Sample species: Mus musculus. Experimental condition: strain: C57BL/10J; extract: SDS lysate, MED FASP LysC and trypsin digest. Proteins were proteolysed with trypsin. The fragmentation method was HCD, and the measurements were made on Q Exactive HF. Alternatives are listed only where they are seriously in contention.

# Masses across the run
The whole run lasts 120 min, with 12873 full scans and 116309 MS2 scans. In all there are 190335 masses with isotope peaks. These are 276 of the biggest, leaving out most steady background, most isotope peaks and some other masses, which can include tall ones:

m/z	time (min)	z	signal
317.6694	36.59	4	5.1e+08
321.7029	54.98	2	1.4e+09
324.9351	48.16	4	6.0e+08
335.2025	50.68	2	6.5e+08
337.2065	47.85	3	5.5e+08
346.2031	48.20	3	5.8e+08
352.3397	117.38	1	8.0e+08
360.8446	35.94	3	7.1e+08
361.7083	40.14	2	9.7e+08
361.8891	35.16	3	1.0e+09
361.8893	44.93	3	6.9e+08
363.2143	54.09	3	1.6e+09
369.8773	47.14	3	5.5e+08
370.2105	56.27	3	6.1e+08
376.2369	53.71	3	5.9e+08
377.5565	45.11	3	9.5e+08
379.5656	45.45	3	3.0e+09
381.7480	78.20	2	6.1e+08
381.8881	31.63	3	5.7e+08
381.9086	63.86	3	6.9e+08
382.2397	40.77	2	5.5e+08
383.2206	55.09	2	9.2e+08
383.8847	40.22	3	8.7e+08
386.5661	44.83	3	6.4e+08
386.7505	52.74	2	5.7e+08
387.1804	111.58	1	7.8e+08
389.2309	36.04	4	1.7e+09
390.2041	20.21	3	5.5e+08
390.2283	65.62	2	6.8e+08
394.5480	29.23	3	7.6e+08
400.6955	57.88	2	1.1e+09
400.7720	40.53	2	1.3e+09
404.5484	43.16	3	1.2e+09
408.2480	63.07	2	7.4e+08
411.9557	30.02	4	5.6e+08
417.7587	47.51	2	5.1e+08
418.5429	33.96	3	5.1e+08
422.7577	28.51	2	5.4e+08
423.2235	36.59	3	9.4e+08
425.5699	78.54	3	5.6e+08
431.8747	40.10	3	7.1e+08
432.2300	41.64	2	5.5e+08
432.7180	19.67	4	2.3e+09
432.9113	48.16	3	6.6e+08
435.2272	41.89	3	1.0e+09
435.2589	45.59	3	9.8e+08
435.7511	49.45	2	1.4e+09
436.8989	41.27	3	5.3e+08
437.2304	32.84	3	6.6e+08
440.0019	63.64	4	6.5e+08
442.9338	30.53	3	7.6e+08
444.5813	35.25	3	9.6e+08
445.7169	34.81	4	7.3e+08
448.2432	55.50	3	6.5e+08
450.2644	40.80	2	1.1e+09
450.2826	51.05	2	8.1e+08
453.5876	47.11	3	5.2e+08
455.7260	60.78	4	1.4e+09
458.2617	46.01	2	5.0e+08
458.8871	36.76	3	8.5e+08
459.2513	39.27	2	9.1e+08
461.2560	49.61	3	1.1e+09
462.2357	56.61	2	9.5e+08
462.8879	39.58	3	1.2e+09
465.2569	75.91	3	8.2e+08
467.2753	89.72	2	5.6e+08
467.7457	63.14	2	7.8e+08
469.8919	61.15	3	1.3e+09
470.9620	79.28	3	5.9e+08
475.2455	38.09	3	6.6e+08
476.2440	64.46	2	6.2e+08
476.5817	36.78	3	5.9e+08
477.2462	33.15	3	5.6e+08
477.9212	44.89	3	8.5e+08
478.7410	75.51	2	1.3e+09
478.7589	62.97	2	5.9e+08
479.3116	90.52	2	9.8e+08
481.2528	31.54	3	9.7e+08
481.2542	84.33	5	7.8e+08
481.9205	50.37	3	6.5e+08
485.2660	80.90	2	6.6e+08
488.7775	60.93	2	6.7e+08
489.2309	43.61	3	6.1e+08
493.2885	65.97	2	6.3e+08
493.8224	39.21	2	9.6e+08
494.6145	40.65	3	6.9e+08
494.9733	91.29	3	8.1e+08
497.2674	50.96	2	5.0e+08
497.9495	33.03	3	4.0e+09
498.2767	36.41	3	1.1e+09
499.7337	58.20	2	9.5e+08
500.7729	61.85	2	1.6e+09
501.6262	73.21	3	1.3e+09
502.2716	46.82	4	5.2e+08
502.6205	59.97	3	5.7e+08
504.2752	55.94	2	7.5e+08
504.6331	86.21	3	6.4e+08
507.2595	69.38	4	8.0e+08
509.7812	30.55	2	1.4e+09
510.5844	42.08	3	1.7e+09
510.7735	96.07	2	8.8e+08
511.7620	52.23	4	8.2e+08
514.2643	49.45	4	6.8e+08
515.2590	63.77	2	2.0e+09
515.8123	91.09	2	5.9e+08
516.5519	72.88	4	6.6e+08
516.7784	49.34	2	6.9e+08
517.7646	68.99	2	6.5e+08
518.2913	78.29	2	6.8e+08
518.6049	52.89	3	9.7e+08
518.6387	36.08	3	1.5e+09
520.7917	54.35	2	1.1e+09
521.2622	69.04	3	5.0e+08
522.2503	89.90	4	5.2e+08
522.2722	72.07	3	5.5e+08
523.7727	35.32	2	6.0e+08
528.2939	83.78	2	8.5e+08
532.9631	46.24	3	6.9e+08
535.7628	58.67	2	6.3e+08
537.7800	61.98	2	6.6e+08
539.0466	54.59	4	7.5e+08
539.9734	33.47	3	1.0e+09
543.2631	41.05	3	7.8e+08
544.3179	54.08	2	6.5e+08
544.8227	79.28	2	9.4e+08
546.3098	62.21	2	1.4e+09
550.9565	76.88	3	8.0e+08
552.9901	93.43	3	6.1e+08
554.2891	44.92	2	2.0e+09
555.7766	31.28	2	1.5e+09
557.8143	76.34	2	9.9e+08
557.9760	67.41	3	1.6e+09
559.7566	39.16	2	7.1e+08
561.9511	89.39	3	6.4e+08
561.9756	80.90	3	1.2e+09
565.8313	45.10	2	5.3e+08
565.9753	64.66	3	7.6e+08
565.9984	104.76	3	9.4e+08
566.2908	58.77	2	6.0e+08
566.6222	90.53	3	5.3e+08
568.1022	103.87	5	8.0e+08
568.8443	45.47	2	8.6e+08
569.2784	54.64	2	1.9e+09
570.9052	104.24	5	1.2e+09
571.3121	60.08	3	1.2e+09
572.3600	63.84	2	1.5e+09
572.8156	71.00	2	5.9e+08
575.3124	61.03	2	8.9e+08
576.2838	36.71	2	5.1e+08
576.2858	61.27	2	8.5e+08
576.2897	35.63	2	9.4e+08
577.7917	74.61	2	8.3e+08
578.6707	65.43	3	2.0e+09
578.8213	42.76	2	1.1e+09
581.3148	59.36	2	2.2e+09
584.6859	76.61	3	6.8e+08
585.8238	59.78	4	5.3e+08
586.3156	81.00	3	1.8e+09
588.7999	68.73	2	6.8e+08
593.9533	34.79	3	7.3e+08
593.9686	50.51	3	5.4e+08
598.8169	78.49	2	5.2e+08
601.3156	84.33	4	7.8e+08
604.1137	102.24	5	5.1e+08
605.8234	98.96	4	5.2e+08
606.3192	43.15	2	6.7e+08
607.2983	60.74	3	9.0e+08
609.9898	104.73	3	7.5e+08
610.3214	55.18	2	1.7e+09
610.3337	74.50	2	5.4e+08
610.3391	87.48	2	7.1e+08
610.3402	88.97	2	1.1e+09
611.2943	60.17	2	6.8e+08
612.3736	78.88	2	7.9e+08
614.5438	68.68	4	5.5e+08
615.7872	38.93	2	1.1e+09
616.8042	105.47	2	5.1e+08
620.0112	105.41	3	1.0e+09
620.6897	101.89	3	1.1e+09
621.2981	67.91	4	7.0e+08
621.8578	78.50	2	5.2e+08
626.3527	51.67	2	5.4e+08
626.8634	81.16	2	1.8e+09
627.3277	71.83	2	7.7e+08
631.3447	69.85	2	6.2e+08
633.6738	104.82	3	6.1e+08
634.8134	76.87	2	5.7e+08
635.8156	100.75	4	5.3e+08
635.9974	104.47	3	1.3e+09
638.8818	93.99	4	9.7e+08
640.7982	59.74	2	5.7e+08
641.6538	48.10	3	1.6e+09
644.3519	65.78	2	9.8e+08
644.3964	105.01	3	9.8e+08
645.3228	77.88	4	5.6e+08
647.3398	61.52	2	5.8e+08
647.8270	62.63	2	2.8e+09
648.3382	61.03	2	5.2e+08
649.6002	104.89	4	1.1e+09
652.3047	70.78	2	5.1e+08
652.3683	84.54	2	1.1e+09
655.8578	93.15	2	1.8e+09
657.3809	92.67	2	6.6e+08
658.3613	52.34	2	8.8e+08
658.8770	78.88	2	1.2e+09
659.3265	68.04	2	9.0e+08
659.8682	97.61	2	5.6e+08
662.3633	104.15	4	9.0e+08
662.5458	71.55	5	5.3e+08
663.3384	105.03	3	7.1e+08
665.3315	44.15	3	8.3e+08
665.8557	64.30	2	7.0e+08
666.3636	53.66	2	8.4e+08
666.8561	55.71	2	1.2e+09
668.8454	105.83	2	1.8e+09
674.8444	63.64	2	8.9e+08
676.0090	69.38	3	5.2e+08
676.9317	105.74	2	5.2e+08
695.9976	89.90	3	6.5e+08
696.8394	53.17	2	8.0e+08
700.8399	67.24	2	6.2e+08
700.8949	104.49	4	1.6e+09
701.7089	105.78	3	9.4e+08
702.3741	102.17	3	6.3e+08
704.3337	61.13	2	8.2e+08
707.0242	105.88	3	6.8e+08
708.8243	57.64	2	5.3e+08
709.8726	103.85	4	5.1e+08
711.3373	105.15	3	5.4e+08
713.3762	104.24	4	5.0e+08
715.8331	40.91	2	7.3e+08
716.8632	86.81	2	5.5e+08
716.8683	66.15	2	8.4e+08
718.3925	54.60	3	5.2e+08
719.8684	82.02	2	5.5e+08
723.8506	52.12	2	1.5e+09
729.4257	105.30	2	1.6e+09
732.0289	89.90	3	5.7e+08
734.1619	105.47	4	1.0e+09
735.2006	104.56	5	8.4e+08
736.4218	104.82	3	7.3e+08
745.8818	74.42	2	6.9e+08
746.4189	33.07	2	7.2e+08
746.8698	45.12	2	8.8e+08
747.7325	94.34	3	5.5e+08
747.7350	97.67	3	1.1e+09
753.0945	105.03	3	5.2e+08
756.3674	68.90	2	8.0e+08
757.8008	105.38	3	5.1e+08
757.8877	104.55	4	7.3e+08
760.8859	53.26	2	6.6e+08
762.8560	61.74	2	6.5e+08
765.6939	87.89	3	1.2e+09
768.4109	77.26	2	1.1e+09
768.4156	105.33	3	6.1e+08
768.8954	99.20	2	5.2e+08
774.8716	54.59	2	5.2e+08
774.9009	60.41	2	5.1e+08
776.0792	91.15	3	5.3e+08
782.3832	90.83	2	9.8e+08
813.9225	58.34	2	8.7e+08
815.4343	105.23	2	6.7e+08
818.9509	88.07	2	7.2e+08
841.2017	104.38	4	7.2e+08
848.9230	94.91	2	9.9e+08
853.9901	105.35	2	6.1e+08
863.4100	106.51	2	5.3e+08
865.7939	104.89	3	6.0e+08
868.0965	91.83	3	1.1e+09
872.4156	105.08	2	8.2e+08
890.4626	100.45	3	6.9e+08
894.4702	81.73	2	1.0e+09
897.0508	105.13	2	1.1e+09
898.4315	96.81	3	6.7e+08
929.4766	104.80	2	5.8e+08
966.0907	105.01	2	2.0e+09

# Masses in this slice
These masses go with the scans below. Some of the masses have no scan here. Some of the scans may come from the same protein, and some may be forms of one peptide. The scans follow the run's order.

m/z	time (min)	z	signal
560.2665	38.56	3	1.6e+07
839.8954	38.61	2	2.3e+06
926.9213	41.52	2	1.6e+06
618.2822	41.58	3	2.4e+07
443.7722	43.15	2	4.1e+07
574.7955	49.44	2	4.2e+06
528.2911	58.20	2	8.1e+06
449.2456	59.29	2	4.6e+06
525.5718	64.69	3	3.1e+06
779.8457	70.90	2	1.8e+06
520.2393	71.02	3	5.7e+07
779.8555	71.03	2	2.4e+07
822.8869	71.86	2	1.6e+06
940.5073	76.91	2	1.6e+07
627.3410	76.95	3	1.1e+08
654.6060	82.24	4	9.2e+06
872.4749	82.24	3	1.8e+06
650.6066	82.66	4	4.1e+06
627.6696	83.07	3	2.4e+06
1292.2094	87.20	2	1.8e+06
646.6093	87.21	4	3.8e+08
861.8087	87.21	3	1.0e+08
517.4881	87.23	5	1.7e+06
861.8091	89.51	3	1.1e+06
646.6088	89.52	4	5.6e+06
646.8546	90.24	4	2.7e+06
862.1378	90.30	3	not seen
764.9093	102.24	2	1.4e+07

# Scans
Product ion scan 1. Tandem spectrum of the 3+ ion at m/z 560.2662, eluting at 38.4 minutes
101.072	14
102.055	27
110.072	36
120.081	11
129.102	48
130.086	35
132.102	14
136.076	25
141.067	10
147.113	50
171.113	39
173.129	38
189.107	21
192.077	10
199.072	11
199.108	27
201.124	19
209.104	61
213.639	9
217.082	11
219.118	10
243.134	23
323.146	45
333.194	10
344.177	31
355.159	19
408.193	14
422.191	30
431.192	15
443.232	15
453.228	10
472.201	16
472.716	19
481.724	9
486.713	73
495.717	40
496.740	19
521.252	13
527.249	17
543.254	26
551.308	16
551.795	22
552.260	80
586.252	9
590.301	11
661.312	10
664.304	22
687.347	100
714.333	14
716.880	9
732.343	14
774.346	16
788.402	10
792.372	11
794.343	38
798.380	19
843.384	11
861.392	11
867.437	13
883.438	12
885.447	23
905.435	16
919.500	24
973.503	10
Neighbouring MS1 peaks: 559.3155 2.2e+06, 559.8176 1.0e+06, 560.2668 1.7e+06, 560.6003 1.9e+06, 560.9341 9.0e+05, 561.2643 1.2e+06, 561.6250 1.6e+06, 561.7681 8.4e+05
Peaks accounted for: 101.072: imm. Q, 102.055: imm. E, 110.072: imm. H, 129.102: y1-H2O, 130.086: y1-NH3, 147.113: y1, 209.104: b2, 323.146: b3, 333.194: y2, 344.177: y5^2, 355.159: int(PEQ), 443.232: y7^2, 472.201: int(PTGTD), 521.252: b5, 590.301: y4, 661.312: b7-H2O, 687.347: y5, 788.402: y6, 794.343: b8, 867.437: y7-H2O, 885.447: y7
Rank 1: AHNPTGTDPTPEQWK
How sure: 0.99
Other contenders: n/a
From: Aspartate aminotransferase, cytoplasmic (Got1, P05201)

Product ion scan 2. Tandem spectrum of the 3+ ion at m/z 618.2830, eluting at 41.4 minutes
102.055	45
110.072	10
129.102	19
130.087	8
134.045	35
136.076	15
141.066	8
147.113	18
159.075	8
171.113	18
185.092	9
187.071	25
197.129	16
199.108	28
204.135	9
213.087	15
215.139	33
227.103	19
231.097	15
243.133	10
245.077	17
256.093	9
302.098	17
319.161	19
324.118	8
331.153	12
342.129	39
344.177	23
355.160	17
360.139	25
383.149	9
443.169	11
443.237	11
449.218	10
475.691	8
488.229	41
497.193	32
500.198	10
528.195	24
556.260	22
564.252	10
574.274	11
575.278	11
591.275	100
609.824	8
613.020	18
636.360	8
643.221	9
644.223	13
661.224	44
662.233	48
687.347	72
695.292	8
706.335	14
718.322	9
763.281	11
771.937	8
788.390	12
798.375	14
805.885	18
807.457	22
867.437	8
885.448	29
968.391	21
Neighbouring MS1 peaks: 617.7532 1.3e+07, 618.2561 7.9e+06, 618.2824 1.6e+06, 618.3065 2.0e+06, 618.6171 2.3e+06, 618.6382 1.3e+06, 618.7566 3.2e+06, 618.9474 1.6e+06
Relative to scan 1, this peptide measures about 174.05 Da heavier. Shared peaks include that scan's y1, y5, y5^2, y6 and y7. Shifted by that mass: that scan's b2 to 383.149 (b4 here), b3 to 497.193 (b5 here), b5 to 695.292 (b7 here), b8 to 968.391 (b10 here).
Peaks accounted for: 102.055: imm. E, 110.072: imm. H, 129.102: y1-H2O, 130.087: y1-NH3, 147.113: y1, 344.177: y5^2, 355.160: int(PEQ), 383.149: b4, 475.691: b10-H2O^2, 497.193: b5, 687.347: y5, 695.292: b7, 788.390: y6, 867.437: y7-H2O, 885.448: y7, 968.391: b10
Rank 1: ACAHNPTGTDPTPEQWK
How sure: 0.90
Other contenders: n/a
From: Aspartate aminotransferase, cytoplasmic (Got1, P05201)

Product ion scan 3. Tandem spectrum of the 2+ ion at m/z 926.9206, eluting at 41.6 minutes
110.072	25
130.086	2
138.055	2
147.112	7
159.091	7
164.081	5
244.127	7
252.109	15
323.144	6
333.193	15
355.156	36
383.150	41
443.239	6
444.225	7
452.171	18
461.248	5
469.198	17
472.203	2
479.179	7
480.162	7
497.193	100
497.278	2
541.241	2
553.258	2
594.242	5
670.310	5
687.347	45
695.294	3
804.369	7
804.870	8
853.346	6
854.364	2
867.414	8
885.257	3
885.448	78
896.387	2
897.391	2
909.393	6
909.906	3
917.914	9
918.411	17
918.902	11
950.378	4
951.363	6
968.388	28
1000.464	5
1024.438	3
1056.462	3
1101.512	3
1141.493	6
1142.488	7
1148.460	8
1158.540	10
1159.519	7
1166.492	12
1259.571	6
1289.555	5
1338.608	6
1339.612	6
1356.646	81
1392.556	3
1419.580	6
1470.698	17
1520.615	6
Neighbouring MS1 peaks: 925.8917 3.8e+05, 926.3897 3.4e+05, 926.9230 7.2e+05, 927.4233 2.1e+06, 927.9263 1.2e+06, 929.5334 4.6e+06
The same neutral mass as scan 2, at another charge and at about the same time. The peaks in common include that scan's b4, b5, b7, b10, y1, y5 and y7.
Peaks accounted for: 110.072: imm. H, 130.086: y1-NH3, 147.112: y1, 159.091: imm. W, 252.109: int(HN), 323.144: int(AHN), 333.193: y2, 355.156: a4, 383.150: b4, 443.239: y3-H2O, 444.225: y3-NH3, 461.248: y3, 469.198: a5, 472.203: int(PTGTD), 479.179: b5-H2O, 480.162: b5-NH3, 497.193: b5, 541.241: int(PEQW), 553.258: int(PTPEQ), 594.242: b6, 670.310: y5-NH3, 687.347: y5, 695.294: b7, 804.369: y14^2, 804.870: y14^2 13C, 853.346: b9, 885.448: y7, 917.914: prec-H2O^2, 918.411: prec-NH3^2, 950.378: b10-H2O, 951.363: b10-NH3, 968.388: b10, 1000.464: y8, 1101.512: y9, 1148.460: b12-H2O, 1158.540: y10, 1166.492: b12, 1259.571: y11, 1338.608: y12-H2O, 1339.612: y12-NH3, 1356.646: y12, 1470.698: y13, 1520.615: b15
Rank 1: ACAHNPTGTDPTPEQWK
How sure: 0.99
Other contenders: n/a
From: Aspartate aminotransferase, cytoplasmic (Got1, P05201)

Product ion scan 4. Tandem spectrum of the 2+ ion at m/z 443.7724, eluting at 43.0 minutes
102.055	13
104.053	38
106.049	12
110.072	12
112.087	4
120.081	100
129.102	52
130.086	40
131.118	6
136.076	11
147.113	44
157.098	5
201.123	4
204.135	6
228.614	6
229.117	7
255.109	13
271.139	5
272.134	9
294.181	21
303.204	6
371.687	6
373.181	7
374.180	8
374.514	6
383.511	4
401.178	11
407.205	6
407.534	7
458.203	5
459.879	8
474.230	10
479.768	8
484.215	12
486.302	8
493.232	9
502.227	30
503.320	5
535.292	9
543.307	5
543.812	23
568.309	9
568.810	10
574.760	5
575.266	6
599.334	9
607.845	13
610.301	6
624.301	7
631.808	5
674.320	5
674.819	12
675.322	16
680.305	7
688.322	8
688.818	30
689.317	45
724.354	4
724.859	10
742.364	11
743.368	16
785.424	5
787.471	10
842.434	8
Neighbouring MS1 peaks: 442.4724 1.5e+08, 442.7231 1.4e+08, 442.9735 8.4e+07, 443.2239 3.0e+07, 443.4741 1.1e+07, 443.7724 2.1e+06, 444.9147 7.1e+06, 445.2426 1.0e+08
Peaks accounted for: 129.102: a2, 130.086: y1-NH3, 147.113: y1, 157.098: b2, 204.135: y2, 271.139: b3, 303.204: y3, 503.320: y5, 787.471: y8
Rank 1: VGNLTVVGK
How sure: 0.99
Other contenders: n/a
From: Aspartate aminotransferase, cytoplasmic (Got1, P05201)

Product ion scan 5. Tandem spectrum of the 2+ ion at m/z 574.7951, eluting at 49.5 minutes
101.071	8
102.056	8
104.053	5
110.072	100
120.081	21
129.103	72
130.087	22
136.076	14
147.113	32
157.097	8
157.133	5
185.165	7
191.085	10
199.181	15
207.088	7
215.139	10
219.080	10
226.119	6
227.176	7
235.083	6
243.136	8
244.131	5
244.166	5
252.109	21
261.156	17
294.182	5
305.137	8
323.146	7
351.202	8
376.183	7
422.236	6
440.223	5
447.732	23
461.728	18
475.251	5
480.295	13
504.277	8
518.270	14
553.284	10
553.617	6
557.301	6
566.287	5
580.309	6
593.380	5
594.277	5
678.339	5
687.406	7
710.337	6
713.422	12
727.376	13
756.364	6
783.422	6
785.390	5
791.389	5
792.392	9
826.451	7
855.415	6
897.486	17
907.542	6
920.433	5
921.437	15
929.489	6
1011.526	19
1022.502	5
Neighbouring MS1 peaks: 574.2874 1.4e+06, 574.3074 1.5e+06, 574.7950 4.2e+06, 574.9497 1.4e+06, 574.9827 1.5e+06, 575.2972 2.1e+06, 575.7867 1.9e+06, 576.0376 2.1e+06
Peaks accounted for: 110.072: imm. H, 120.081: imm. F, 129.103: y1-H2O, 130.087: y1-NH3, 147.113: y1, 235.083: b2-NH3, 252.109: b2, 294.182: y2, 305.137: b3-H2O, 323.146: b3, 351.202: y3, 422.236: y4, 566.287: prec-NH3^2, 580.309: y6, 727.376: y7, 826.451: y8, 855.415: b9, 897.486: y9, 1011.526: y10
Rank 1: HNAVFSAAGFK
How sure: 0.99
Other contenders: n/a
From: Aspartate aminotransferase, cytoplasmic (Got1, P05201)

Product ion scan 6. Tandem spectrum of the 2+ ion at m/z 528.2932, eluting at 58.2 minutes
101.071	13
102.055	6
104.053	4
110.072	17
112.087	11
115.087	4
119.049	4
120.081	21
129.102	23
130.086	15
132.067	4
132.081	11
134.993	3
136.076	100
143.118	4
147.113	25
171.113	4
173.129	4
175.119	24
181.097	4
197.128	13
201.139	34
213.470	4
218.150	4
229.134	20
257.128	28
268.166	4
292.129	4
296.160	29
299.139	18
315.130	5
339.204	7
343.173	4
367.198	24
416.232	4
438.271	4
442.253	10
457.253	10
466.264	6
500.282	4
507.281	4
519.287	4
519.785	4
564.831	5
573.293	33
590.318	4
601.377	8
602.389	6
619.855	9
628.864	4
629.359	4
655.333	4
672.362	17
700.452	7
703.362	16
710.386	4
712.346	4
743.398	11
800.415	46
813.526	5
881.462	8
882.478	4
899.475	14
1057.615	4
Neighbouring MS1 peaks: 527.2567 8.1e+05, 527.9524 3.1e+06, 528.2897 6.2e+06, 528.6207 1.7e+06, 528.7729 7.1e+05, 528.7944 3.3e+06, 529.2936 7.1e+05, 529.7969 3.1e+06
Peaks accounted for: 101.071: imm. Q, 104.053: imm. M, 112.087: imm. R-NH3, 175.119: y1, 197.128: a2, 268.166: a3, 296.160: b3, 339.204: a4, 367.198: b4, 416.232: y7^2, 438.271: a5, 442.253: y3-NH3, 466.264: b5, 519.287: prec-H2O^2, 519.785: prec-NH3^2, 573.293: y4-NH3, 590.318: y4, 672.362: y5-NH3, 743.398: y6-NH3, 881.462: b8
Rank 1: [-17.0265]-QIAAVMQRR
How sure: 0.99
Other contenders: n/a
From: Aspartate aminotransferase, cytoplasmic (Got1, P05201)

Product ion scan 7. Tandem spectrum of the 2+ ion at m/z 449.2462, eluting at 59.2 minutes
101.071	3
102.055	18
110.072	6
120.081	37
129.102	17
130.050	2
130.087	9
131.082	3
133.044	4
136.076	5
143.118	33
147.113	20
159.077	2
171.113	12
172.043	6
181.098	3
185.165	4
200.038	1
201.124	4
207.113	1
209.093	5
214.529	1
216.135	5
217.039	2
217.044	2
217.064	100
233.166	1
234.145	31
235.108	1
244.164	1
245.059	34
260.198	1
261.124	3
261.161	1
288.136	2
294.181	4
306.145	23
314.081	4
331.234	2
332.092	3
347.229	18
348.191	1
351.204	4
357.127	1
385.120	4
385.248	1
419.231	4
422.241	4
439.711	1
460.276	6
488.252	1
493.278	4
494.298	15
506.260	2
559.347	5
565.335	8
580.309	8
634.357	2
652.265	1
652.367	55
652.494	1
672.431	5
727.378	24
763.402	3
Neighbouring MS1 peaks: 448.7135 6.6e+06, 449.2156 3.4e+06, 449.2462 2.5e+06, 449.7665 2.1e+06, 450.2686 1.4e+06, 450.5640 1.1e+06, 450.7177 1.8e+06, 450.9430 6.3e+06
Against scan 5, this peptide measures about 251.10 Da lighter. Recurring here: scan 5's y1, y2, y3, y4, y6 and y7.
Peaks accounted for: 120.081: imm. F, 129.102: y1-H2O, 130.087: y1-NH3, 143.118: a2, 147.113: y1, 171.113: b2, 288.136: int(FSA-H2O), 294.181: y2, 306.145: int(FSA), 351.204: y3, 422.241: y4, 493.278: y5, 580.309: y6, 727.378: y7
Rank 1: AVFSAAGFK
How sure: 0.99
Other contenders: n/a
From: Aspartate aminotransferase, cytoplasmic (Got1, P05201)

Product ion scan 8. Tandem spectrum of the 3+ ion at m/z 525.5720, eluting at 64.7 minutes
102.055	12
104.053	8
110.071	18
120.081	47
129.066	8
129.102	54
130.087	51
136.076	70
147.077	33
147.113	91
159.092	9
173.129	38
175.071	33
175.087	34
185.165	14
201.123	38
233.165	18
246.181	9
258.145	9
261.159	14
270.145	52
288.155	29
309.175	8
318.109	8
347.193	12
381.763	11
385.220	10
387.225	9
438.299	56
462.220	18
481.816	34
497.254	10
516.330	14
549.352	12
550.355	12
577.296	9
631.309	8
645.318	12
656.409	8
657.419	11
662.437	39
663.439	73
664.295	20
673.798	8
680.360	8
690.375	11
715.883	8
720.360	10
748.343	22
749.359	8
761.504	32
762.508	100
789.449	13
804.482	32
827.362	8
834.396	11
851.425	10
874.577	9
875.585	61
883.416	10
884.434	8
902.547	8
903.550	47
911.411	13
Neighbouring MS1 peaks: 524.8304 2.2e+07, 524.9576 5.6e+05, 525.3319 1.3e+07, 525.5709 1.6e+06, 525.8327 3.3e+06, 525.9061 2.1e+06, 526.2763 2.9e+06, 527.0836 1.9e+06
Peaks accounted for: 102.055: imm. E, 129.102: y1-H2O, 130.087: y1-NH3, 136.076: imm. Y, 147.113: y1, 159.092: imm. W, 201.123: a2, 258.145: y2-H2O, 347.193: y3, 385.220: b3, 462.220: y4, 664.295: y5, 673.798: y10^2, 748.343: b6, 827.362: y6, 883.416: a7, 911.411: b7
Rank 1: DIRPYCYW[+15.9949]DAEK
How sure: 0.90
Other contenders: n/a
From: Aspartate aminotransferase, cytoplasmic (Got1, P05201)

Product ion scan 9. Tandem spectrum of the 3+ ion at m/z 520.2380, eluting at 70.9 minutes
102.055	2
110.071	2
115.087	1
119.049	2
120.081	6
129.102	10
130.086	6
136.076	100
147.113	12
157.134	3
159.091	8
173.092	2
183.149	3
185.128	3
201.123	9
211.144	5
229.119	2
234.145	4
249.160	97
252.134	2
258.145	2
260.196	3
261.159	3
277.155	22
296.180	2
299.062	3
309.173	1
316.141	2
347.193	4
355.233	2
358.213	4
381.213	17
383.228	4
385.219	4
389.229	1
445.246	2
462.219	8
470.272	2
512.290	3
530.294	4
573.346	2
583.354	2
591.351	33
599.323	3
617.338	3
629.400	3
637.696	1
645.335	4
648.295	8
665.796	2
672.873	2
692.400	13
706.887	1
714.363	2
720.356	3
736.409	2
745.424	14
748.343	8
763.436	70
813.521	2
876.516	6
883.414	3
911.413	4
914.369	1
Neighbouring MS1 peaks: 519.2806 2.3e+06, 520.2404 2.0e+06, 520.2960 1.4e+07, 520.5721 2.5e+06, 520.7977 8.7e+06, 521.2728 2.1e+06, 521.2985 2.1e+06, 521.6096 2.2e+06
Compared with scan 8, this peptide measures about 16.00 Da lighter. Shared peaks include that scan's b3, b6, b7, y1, y3 and y4. Shifted by that mass, divided by the ion's charge: scan 8's y5 to 648.295, y10^2 to 665.796.
Peaks accounted for: 102.055: imm. E, 129.102: y1-H2O, 130.086: y1-NH3, 136.076: imm. Y, 147.113: y1, 159.091: imm. W, 201.123: a2, 229.119: b2, 258.145: y2-H2O, 316.141: y5-NH3^2, 347.193: y3, 385.219: b3, 462.219: y4, 617.338: a5, 645.335: b5, 648.295: y5, 665.796: y10^2, 748.343: b6, 883.414: a7, 911.413: b7, 914.369: y7
Rank 1: DIRPYCYWDAEK
How sure: 0.99
Other contenders: n/a
From: Aspartate aminotransferase, cytoplasmic (Got1, P05201)

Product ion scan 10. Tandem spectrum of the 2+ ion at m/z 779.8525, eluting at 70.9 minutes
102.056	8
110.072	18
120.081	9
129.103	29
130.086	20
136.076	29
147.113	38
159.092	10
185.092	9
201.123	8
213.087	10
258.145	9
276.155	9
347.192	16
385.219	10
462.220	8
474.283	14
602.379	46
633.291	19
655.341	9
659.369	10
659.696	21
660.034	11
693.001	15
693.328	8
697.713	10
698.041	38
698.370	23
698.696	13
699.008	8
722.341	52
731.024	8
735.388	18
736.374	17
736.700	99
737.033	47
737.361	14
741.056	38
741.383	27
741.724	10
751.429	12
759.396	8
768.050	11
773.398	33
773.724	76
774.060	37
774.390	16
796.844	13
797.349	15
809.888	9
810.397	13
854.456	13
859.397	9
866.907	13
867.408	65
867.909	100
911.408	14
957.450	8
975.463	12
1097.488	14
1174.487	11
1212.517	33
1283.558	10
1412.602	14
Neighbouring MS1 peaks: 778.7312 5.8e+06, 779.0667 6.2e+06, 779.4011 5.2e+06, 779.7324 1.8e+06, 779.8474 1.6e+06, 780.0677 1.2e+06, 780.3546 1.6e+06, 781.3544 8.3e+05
The same neutral mass as scan 9, in a different charge state and at about the same time. Shared peaks include scan 9's b3, b7, y1, y3 and y4.
Peaks accounted for: 102.056: imm. E, 129.103: y1-H2O, 130.086: y1-NH3, 136.076: imm. Y, 147.113: y1, 159.092: imm. W, 201.123: a2, 258.145: y2-H2O, 276.155: y2, 347.192: y3, 385.219: b3, 462.220: y4, 722.341: y11^2, 911.408: b7, 1097.488: b8, 1174.487: y9, 1212.517: b9, 1283.558: b10, 1412.602: b11
Rank 1: DIRPYCYWDAEK
How sure: 0.99
Other contenders: n/a
From: Aspartate aminotransferase, cytoplasmic (Got1, P05201)

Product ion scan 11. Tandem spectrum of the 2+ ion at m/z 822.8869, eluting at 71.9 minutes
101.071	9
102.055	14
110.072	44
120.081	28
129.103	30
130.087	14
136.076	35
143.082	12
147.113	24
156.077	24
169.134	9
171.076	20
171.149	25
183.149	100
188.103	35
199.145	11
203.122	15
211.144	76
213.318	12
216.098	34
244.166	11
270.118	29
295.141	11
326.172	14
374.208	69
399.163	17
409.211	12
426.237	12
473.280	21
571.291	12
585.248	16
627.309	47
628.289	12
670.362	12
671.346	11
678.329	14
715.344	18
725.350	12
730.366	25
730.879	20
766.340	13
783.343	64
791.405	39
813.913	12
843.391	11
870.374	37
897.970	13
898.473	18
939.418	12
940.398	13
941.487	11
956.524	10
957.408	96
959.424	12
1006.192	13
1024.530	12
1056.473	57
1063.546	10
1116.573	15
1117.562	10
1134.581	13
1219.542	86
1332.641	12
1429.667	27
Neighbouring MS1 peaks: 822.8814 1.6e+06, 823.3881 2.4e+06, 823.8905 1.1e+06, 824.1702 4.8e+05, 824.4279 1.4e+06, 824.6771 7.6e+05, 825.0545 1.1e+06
Peaks accounted for: 102.055: imm. E, 110.072: imm. H, 136.076: imm. Y, 156.077: y1, 183.149: int(PI-CO), 188.103: a2, 211.144: int(PI), 216.098: b2, 270.118: y2, 295.141: b3-H2O, 374.208: int(PIY), 399.163: y3, 409.211: b4-NH3, 426.237: b4, 473.280: int(PIYV), 571.291: b5-H2O, 585.248: y4, 670.362: b6-H2O, 671.346: b6-NH3, 715.344: y12^2, 783.343: y6, 870.374: y7, 941.487: b9-H2O, 957.408: y8, 1056.473: y9, 1219.542: y10, 1332.641: y11, 1429.667: y12
Rank 1: NTPIYVSSPTWENH
How sure: 0.99
Other contenders: n/a
From: Aspartate aminotransferase, cytoplasmic (Got1, P05201)

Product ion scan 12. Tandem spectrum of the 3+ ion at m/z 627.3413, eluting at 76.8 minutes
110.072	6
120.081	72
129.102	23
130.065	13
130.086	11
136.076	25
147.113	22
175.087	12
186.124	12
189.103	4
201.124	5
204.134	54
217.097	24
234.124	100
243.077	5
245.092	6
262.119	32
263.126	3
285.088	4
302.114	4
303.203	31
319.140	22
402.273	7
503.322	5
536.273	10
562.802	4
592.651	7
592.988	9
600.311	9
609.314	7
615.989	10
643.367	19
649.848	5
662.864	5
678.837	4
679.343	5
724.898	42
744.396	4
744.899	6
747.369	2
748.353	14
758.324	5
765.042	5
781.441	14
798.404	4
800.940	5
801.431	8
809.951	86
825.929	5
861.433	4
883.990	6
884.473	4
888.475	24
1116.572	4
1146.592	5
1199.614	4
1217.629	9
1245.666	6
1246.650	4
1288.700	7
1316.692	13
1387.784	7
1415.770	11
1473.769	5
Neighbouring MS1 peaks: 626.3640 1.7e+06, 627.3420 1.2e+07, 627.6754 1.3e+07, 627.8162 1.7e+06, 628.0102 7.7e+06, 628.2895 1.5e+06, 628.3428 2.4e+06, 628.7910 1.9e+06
Relative to scan 4, this peptide measures about 993.47 Da heavier. The peaks in common include scan 4's y1, y2, y3 and y5.
Peaks accounted for: 120.081: imm. F, 129.102: y1-H2O, 130.086: y1-NH3, 136.076: imm. Y, 147.113: y1, 186.124: y2-H2O, 201.124: int(TV), 204.134: y2, 234.124: a2, 245.092: b2-NH3, 262.119: b2, 302.114: b3-NH3, 303.203: y3, 319.140: b3, 402.273: y4, 503.322: y5, 643.367: y12^2, 724.898: y13^2, 781.441: y14^2, 800.940: y15-H2O^2, 801.431: y15-NH3^2, 809.951: y15^2
Rank 1: NFGLYNERVGNLTVVGK
How sure: 0.99
Other contenders: n/a
From: Aspartate aminotransferase, cytoplasmic (Got1, P05201)

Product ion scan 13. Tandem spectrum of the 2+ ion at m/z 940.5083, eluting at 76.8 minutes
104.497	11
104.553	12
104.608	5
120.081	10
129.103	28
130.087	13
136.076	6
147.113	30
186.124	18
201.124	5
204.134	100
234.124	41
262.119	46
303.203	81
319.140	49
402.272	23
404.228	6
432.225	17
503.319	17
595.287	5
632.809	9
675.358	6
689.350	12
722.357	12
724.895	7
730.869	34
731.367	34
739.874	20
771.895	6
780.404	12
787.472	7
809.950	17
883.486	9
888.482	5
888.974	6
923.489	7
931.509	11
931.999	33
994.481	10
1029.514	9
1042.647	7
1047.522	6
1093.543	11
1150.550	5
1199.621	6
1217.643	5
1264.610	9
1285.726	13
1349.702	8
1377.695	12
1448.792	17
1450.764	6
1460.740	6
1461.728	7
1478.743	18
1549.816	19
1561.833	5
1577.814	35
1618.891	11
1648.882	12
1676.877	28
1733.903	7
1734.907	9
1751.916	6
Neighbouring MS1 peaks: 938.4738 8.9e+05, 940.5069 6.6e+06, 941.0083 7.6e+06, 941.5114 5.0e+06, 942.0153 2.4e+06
Same neutral mass as scan 12, at another charge and at about the same time. The peaks in common include that scan's b3, y1, y2, y3, y4, y5, y13^2 and y15^2.
Peaks accounted for: 120.081: imm. F, 129.103: y1-H2O, 130.087: y1-NH3, 136.076: imm. Y, 147.113: y1, 186.124: y2-H2O, 201.124: int(TV), 204.134: y2, 234.124: a2, 262.119: b2, 303.203: y3, 319.140: b3, 402.272: y4, 404.228: a4, 432.225: b4, 503.319: y5, 595.287: b5, 632.809: b11^2, 689.350: b12^2, 724.895: y13^2, 730.869: b13-H2O^2, 731.367: b13-NH3^2, 739.874: b13^2, 780.404: b14-H2O^2, 787.472: y8, 809.950: y15^2, 883.486: y16^2, 931.509: prec-H2O^2, 931.999: prec-NH3^2, 994.481: b8, 1042.647: y10, 1093.543: b9, 1264.610: b11, 1285.726: y12, 1349.702: a12, 1377.695: b12, 1448.792: y13, 1460.740: b13-H2O, 1478.743: b13, 1549.816: a14, 1577.814: b14, 1618.891: y15, 1648.882: a15, 1676.877: b15, 1733.903: b16, 1734.907: b16 13C
Rank 1: NFGLYNERVGNLTVVGK
How sure: 0.99
Other contenders: n/a
From: Aspartate aminotransferase, cytoplasmic (Got1, P05201)

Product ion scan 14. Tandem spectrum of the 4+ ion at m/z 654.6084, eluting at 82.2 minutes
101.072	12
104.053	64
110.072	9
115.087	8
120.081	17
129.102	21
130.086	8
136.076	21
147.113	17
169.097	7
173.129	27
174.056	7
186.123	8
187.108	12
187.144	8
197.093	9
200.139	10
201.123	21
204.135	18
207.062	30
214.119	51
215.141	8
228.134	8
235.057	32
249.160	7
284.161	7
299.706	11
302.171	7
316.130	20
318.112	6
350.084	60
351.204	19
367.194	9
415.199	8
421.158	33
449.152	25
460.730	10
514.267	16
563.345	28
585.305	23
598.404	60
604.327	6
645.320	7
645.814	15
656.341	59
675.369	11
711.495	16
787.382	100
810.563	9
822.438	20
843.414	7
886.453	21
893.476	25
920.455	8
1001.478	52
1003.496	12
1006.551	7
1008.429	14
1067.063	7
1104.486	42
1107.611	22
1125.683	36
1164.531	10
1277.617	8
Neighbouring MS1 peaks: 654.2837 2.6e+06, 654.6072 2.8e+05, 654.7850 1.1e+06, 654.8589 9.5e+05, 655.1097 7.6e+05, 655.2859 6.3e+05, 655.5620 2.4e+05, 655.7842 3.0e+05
Peaks accounted for: 101.072: imm. Q, 129.102: y1-H2O, 130.086: y1-NH3, 136.076: imm. Y, 147.113: y1, 186.123: a2, 197.093: b2-NH3, 200.139: y5^3, 214.119: b2, 228.134: int(VGA), 299.706: y5^2, 367.194: b4-NH3, 415.199: int(PW[+31.9898]V), 563.345: y9^2, 598.404: y5, 711.495: y6, 810.563: y7, 1067.063: y18^2, 1125.683: y9
Rank 1: VNLGVGAYRTDESQPW[+31.9898]VLPVVRK
How sure: 0.40
Other contenders: n/a
From: Aspartate aminotransferase, cytoplasmic (Got1, P05201), if the peptide is right

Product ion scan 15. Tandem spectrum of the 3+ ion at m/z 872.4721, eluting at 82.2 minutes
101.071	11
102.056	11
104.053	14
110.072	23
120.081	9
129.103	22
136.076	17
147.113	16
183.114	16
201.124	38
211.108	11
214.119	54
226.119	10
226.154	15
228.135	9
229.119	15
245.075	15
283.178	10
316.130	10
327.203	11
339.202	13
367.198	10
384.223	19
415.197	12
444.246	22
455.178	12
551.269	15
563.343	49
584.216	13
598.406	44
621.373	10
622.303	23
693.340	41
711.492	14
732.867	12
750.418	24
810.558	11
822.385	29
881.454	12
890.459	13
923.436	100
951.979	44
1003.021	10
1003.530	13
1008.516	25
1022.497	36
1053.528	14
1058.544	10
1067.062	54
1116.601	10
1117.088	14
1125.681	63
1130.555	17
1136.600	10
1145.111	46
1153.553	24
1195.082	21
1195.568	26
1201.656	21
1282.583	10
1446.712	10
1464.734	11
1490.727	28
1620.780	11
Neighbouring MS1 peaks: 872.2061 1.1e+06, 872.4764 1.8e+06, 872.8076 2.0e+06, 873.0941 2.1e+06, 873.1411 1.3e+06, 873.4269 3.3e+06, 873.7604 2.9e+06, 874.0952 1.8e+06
Peaks accounted for: 101.071: imm. Q, 102.056: imm. E, 129.103: y1-H2O, 136.076: imm. Y, 147.113: y1, 214.119: b2, 228.135: int(VGA), 327.203: b3, 367.198: b4-NH3, 384.223: b4, 415.197: int(PW[+31.9898]V), 563.343: y9^2, 598.406: y5, 711.492: y6, 810.558: y7, 1003.021: y16^2, 1003.530: y16^2 13C, 1058.544: y18-NH3^2, 1067.062: y18^2, 1116.601: y19^2, 1125.681: y9, 1136.600: y20-NH3^2, 1145.111: y20^2, 1201.656: y21^2, 1490.727: b14
Rank 1: VNLGVGAYRTDESQPW[+31.9898]VLPVVRK
How sure: 0.40
Other contenders: n/a
From: Aspartate aminotransferase, cytoplasmic (Got1, P05201), if the peptide is right

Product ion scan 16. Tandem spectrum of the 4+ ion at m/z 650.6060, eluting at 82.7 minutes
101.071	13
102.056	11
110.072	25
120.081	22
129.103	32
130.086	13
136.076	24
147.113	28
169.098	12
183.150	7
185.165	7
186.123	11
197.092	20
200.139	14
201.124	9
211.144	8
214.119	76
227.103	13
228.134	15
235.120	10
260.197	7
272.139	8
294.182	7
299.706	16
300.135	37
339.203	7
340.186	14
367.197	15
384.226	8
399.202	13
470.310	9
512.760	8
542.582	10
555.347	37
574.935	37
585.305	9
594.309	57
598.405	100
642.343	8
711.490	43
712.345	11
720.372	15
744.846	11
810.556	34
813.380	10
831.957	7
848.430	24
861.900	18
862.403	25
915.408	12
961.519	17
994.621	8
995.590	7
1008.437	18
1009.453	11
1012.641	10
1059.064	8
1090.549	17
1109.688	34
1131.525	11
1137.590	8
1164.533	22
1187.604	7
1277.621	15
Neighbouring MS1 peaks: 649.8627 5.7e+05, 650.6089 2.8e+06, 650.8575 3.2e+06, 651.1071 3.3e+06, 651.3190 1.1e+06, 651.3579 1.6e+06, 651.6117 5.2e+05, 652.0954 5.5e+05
Peaks accounted for: 101.071: imm. Q, 102.056: imm. E, 129.103: y1-H2O, 130.086: y1-NH3, 136.076: imm. Y, 147.113: y1, 183.150: int(LP-CO), 186.123: a2, 197.092: b2-NH3, 200.139: y5^3, 211.144: int(LP), 214.119: b2, 228.134: int(NL), 272.139: int(PW[+15.9949]-CO), 299.706: y5^2, 300.135: int(PW[+15.9949]), 367.197: b4-NH3, 384.226: b4, 399.202: int(PW[+15.9949]V), 555.347: y9^2, 598.405: y5, 711.490: y6, 810.556: y7, 1012.641: y8, 1059.064: y18^2, 1109.688: y9
Rank 1: VNLGVGAYRTDESQPW[+15.9949]VLPVVRK
How sure: 0.40
Other contenders: n/a
From: Aspartate aminotransferase, cytoplasmic (Got1, P05201), if the peptide is right

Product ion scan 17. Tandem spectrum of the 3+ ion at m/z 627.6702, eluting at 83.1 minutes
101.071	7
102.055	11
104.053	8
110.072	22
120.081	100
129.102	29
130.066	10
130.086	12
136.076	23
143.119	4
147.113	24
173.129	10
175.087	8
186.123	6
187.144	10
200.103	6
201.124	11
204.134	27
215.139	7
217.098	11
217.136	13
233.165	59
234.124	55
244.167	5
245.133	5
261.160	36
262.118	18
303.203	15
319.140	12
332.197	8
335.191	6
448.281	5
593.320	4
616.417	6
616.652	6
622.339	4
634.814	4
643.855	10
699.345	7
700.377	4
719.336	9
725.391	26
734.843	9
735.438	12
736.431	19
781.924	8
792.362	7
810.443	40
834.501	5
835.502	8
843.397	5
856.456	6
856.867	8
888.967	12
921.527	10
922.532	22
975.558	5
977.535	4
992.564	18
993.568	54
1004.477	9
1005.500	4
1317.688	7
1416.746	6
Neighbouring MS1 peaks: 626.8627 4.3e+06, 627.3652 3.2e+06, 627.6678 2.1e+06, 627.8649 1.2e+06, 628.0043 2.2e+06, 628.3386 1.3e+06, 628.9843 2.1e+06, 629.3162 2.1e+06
Compared with scan 12, the neutral mass is about 0.99 Da heavier. Recurring here: that scan's b2, b3, y1, y2 and y3. Shifted by that mass, divided by the ion's charge: scan 12's y12^2 to 643.855, y13^2 to 725.391, y14^2 to 781.924, y15^2 to 810.443.
Peaks accounted for: 102.055: imm. E, 120.081: imm. F, 129.102: y1-H2O, 130.086: y1-NH3, 136.076: imm. Y, 147.113: y1, 186.123: y2-H2O, 204.134: y2, 234.124: a2, 262.118: b2, 303.203: y3, 319.140: b3, 643.855: y12^2, 725.391: y13^2, 781.924: y14^2, 810.443: y15^2
Rank 1: NFGLYNERVGN[+0.9840]LTVVGK
How sure: 0.55
Other contenders: NFGLYN[+0.9840]ERVGNLTVVGK [0.30]
From: Aspartate aminotransferase, cytoplasmic (Got1, P05201)

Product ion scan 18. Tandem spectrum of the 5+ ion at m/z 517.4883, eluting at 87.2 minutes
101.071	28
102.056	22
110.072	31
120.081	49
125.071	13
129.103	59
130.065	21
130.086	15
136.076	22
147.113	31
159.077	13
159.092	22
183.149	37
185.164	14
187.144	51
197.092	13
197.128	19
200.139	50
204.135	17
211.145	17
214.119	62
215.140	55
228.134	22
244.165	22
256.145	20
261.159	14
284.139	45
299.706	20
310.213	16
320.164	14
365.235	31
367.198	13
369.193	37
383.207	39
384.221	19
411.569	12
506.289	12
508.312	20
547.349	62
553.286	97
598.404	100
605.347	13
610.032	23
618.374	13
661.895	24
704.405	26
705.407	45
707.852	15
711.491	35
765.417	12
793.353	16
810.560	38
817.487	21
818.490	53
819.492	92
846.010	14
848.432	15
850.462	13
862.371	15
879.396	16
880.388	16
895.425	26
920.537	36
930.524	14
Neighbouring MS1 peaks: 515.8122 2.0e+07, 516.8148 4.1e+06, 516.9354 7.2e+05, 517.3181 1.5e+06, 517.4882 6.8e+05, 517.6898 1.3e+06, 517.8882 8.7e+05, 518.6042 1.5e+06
Peaks accounted for: 101.071: imm. Q, 102.056: imm. E, 129.103: y1-H2O, 130.086: y1-NH3, 136.076: imm. Y, 147.113: y1, 159.092: imm. W, 197.092: b2-NH3, 200.139: y5^3, 214.119: b2, 228.134: int(VGA), 299.706: y5^2, 310.213: int(VLP), 365.235: y9^3, 367.198: b4-NH3, 383.207: int(PWV), 384.221: b4, 547.349: y9^2, 598.404: y5, 711.491: y6, 810.560: y7, 930.524: b9
Rank 1: VNLGVGAYRTDESQPWVLPVVRK
How sure: 0.90
Other contenders: n/a
From: Aspartate aminotransferase, cytoplasmic (Got1, P05201)

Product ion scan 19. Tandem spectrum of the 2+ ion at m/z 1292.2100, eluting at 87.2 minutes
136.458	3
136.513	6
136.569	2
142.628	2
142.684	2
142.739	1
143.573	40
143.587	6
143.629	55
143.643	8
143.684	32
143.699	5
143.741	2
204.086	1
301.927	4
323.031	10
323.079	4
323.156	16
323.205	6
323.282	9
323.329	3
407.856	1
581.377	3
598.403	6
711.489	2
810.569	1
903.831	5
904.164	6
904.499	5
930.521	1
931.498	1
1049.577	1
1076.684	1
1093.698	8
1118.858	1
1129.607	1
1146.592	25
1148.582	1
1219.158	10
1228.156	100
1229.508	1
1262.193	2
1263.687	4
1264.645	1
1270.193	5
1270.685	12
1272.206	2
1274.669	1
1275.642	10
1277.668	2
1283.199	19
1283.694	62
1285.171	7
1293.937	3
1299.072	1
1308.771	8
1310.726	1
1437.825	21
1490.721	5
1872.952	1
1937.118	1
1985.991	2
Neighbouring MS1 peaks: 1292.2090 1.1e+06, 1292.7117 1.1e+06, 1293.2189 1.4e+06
The same neutral mass as scan 18, in a different charge state and at about the same time. Recurring here: that scan's b9, y5, y6 and y7.
Peaks accounted for: 581.377: y5-NH3, 598.403: y5, 711.489: y6, 810.569: y7, 930.521: b9, 1093.698: y9, 1146.592: b11, 1219.158: b22^2, 1275.642: b12, 1283.199: prec-H2O^2, 1283.694: prec-NH3^2, 1308.771: y11, 1437.825: y12, 1490.721: b14, 1872.952: b17, 1985.991: b18
Rank 1: VNLGVGAYRTDESQPWVLPVVRK
How sure: 0.90
Other contenders: n/a
From: Aspartate aminotransferase, cytoplasmic (Got1, P05201)

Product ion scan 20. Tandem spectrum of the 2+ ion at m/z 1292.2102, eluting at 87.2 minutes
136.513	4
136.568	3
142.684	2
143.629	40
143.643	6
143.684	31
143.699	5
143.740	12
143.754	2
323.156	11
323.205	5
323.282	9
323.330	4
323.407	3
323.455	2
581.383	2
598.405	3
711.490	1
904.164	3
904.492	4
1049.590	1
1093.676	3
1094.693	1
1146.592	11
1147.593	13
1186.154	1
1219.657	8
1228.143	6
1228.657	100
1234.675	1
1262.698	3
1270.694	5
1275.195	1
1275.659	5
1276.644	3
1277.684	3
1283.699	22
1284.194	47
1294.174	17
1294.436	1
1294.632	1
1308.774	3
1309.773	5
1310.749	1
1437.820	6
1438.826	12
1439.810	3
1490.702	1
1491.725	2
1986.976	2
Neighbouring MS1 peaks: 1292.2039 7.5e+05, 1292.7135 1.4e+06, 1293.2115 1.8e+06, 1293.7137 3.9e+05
Same precursor as scan 19 and at about the same time. Shared peaks include scan 19's b11, b14, y5, y6, y9, y11 and y12.
Peaks accounted for: 581.383: y5-NH3, 598.405: y5, 711.490: y6, 1093.676: y9, 1146.592: b11, 1147.593: b11 13C, 1283.699: prec-NH3^2, 1284.194: prec-NH3^2 13C, 1308.774: y11, 1309.773: y11 13C, 1437.820: y12, 1490.702: b14
Rank 1: VNLGVGAYRTDESQPWVLPVVRK
How sure: 0.60
Other contenders: n/a
From: Aspartate aminotransferase, cytoplasmic (Got1, P05201), if the peptide is right

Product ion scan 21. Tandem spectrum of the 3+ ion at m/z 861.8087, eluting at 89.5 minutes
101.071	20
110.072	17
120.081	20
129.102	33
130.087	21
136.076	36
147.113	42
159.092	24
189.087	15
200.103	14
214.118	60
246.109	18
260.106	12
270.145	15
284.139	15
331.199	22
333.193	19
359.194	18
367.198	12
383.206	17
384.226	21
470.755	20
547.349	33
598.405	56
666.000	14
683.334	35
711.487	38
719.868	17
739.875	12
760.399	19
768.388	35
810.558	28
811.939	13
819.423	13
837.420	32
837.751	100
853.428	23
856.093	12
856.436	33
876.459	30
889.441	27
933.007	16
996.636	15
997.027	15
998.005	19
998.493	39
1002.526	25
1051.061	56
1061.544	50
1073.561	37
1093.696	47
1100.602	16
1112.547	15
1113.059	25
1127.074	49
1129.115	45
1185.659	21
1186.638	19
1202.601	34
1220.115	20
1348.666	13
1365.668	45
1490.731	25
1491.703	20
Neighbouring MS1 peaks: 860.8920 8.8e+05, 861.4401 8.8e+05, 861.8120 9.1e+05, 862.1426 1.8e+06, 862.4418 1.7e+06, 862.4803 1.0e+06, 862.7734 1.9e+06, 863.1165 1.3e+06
Same neutral mass as scan 18, in a different charge state, but 2 min later. Shared peaks include scan 18's b2, b4, y1, y5, y6, y7 and y9^2.
Peaks accounted for: 101.071: imm. Q, 129.102: y1-H2O, 130.087: y1-NH3, 136.076: imm. Y, 147.113: y1, 159.092: imm. W, 214.118: b2, 367.198: b4-NH3, 383.206: int(PWV), 384.226: b4, 547.349: y9^2, 598.405: y5, 711.487: y6, 810.558: y7, 996.636: y8, 1051.061: y18^2, 1093.696: y9, 1100.602: y19^2, 1129.115: y20^2, 1185.659: y21^2, 1490.731: b14
Rank 1: VNLGVGAYRTDESQPWVLPVVRK
How sure: 0.90
Other contenders: n/a
From: Aspartate aminotransferase, cytoplasmic (Got1, P05201)

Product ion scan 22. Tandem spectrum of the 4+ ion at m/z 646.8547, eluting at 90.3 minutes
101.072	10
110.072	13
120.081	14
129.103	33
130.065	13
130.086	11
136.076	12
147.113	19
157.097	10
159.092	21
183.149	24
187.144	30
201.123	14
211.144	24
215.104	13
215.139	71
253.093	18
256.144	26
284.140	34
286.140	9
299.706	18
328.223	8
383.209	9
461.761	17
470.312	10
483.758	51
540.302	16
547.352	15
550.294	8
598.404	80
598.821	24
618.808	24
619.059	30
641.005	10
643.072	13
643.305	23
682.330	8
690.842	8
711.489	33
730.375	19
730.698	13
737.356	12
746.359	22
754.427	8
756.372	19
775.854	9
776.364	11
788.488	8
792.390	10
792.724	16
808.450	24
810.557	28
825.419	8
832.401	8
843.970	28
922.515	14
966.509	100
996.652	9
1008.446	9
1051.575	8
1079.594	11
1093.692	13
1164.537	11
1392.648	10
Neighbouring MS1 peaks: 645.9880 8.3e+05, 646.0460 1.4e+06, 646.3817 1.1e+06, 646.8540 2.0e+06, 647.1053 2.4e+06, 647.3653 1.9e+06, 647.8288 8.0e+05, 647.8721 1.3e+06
Relative to scan 19, this peptide measures about 0.98 Da heavier. Recurring here: scan 19's y5, y6, y7 and y9.
Peaks accounted for: 101.072: imm. Q, 129.103: y1-H2O, 130.086: y1-NH3, 136.076: imm. Y, 147.113: y1, 159.092: imm. W, 215.104: b2, 286.140: int(N[+0.9840]LG), 299.706: y5^2, 383.209: int(PWV), 547.352: y9^2, 598.404: y5, 682.330: b13^2, 711.489: y6, 737.356: b14-H2O^2, 746.359: b14^2, 810.557: y7, 1093.692: y9
Rank 1: VN[+0.9840]LGVGAYRTDESQPWVLPVVRK
How sure: 0.90
Other contenders: n/a
From: Aspartate aminotransferase, cytoplasmic (Got1, P05201)

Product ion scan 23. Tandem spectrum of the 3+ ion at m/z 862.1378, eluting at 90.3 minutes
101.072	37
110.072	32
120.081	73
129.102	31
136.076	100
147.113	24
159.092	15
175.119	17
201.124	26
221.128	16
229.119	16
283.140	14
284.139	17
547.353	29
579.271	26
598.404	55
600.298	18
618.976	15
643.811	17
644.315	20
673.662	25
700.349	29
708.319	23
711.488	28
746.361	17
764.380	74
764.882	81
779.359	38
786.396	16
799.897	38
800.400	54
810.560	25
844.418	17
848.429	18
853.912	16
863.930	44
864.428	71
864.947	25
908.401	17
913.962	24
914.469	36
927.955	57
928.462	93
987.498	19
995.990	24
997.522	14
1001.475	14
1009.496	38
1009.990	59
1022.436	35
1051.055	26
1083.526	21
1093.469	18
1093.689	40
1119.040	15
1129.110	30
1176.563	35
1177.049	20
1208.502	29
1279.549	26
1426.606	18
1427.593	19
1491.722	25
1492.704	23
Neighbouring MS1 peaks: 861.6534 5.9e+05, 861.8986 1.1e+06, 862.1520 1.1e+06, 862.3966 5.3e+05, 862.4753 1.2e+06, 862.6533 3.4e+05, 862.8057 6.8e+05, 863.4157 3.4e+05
Same neutral mass as scan 22, at another charge and at about the same time. Recurring here: scan 22's b14^2, y1, y5, y6, y7, y9 and y9^2.
Peaks accounted for: 101.072: imm. Q, 129.102: y1-H2O, 136.076: imm. Y, 147.113: y1, 159.092: imm. W, 547.353: y9^2, 598.404: y5, 711.488: y6, 746.361: b14^2, 810.560: y7, 914.469: b9-NH3, 928.462: b17-H2O^2, 1051.055: y18^2, 1093.689: y9, 1129.110: y20^2, 1491.722: b14
Rank 1: VN[+0.9840]LGVGAYRTDESQPWVLPVVRK
How sure: 0.85
Other contenders: n/a
From: Aspartate aminotransferase, cytoplasmic (Got1, P05201)

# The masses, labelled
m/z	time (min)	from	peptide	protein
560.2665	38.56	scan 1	AHNPTGTDPTPEQWK	Got1
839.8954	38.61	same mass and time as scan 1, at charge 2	AHNPTGTDPTPEQWK	Got1
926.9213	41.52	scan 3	ACAHNPTGTDPTPEQWK	Got1
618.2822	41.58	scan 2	ACAHNPTGTDPTPEQWK	Got1
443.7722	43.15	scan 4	VGNLTVVGK	Got1
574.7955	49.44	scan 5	HNAVFSAAGFK	Got1
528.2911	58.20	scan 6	[-17.0265]-QIAAVMQRR	Got1
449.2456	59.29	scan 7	AVFSAAGFK	Got1
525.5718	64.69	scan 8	DIRPYCYW[+15.9949]DAEK	Got1
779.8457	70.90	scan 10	DIRPYCYWDAEK	Got1
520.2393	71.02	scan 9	DIRPYCYWDAEK	Got1
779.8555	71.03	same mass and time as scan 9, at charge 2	DIRPYCYWDAEK	Got1
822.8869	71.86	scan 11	NTPIYVSSPTWENH	Got1
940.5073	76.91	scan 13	NFGLYNERVGNLTVVGK	Got1
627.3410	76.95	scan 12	NFGLYNERVGNLTVVGK	Got1
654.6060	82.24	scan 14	VNLGVGAYRTDESQPW[+31.9898]VLPVVRK (only a guess)	Got1, if the peptide is right
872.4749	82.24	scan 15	VNLGVGAYRTDESQPW[+31.9898]VLPVVRK (only a guess)	Got1, if the peptide is right
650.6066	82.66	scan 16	VNLGVGAYRTDESQPW[+15.9949]VLPVVRK (only a guess)	Got1, if the peptide is right
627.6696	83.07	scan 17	NFGLYNERVGN[+0.9840]LTVVGK (site uncertain)	Got1
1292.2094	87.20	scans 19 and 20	VNLGVGAYRTDESQPWVLPVVRK	Got1
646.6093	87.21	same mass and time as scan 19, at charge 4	VNLGVGAYRTDESQPWVLPVVRK	Got1
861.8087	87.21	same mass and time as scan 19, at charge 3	VNLGVGAYRTDESQPWVLPVVRK	Got1
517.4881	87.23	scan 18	VNLGVGAYRTDESQPWVLPVVRK	Got1
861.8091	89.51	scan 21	VNLGVGAYRTDESQPWVLPVVRK	Got1
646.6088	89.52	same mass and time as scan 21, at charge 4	VNLGVGAYRTDESQPWVLPVVRK	Got1
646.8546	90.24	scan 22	VN[+0.9840]LGVGAYRTDESQPWVLPVVRK	Got1
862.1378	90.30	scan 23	VN[+0.9840]LGVGAYRTDESQPWVLPVVRK	Got1
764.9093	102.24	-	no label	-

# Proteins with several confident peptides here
- Scans 1, 2, 3, 4, 5, 6, 7, 8, 9, 10, 11, 12, 13, 17, 18, 19, 21, 22 and 23: 10 peptides of Aspartate aminotransferase, cytoplasmic (Got1, P05201). These scans cover residues 34-56, 131-166, 191-216 and 260-276 of its 413 residues. Scans 14, 15, 16 and 20 may belong here too.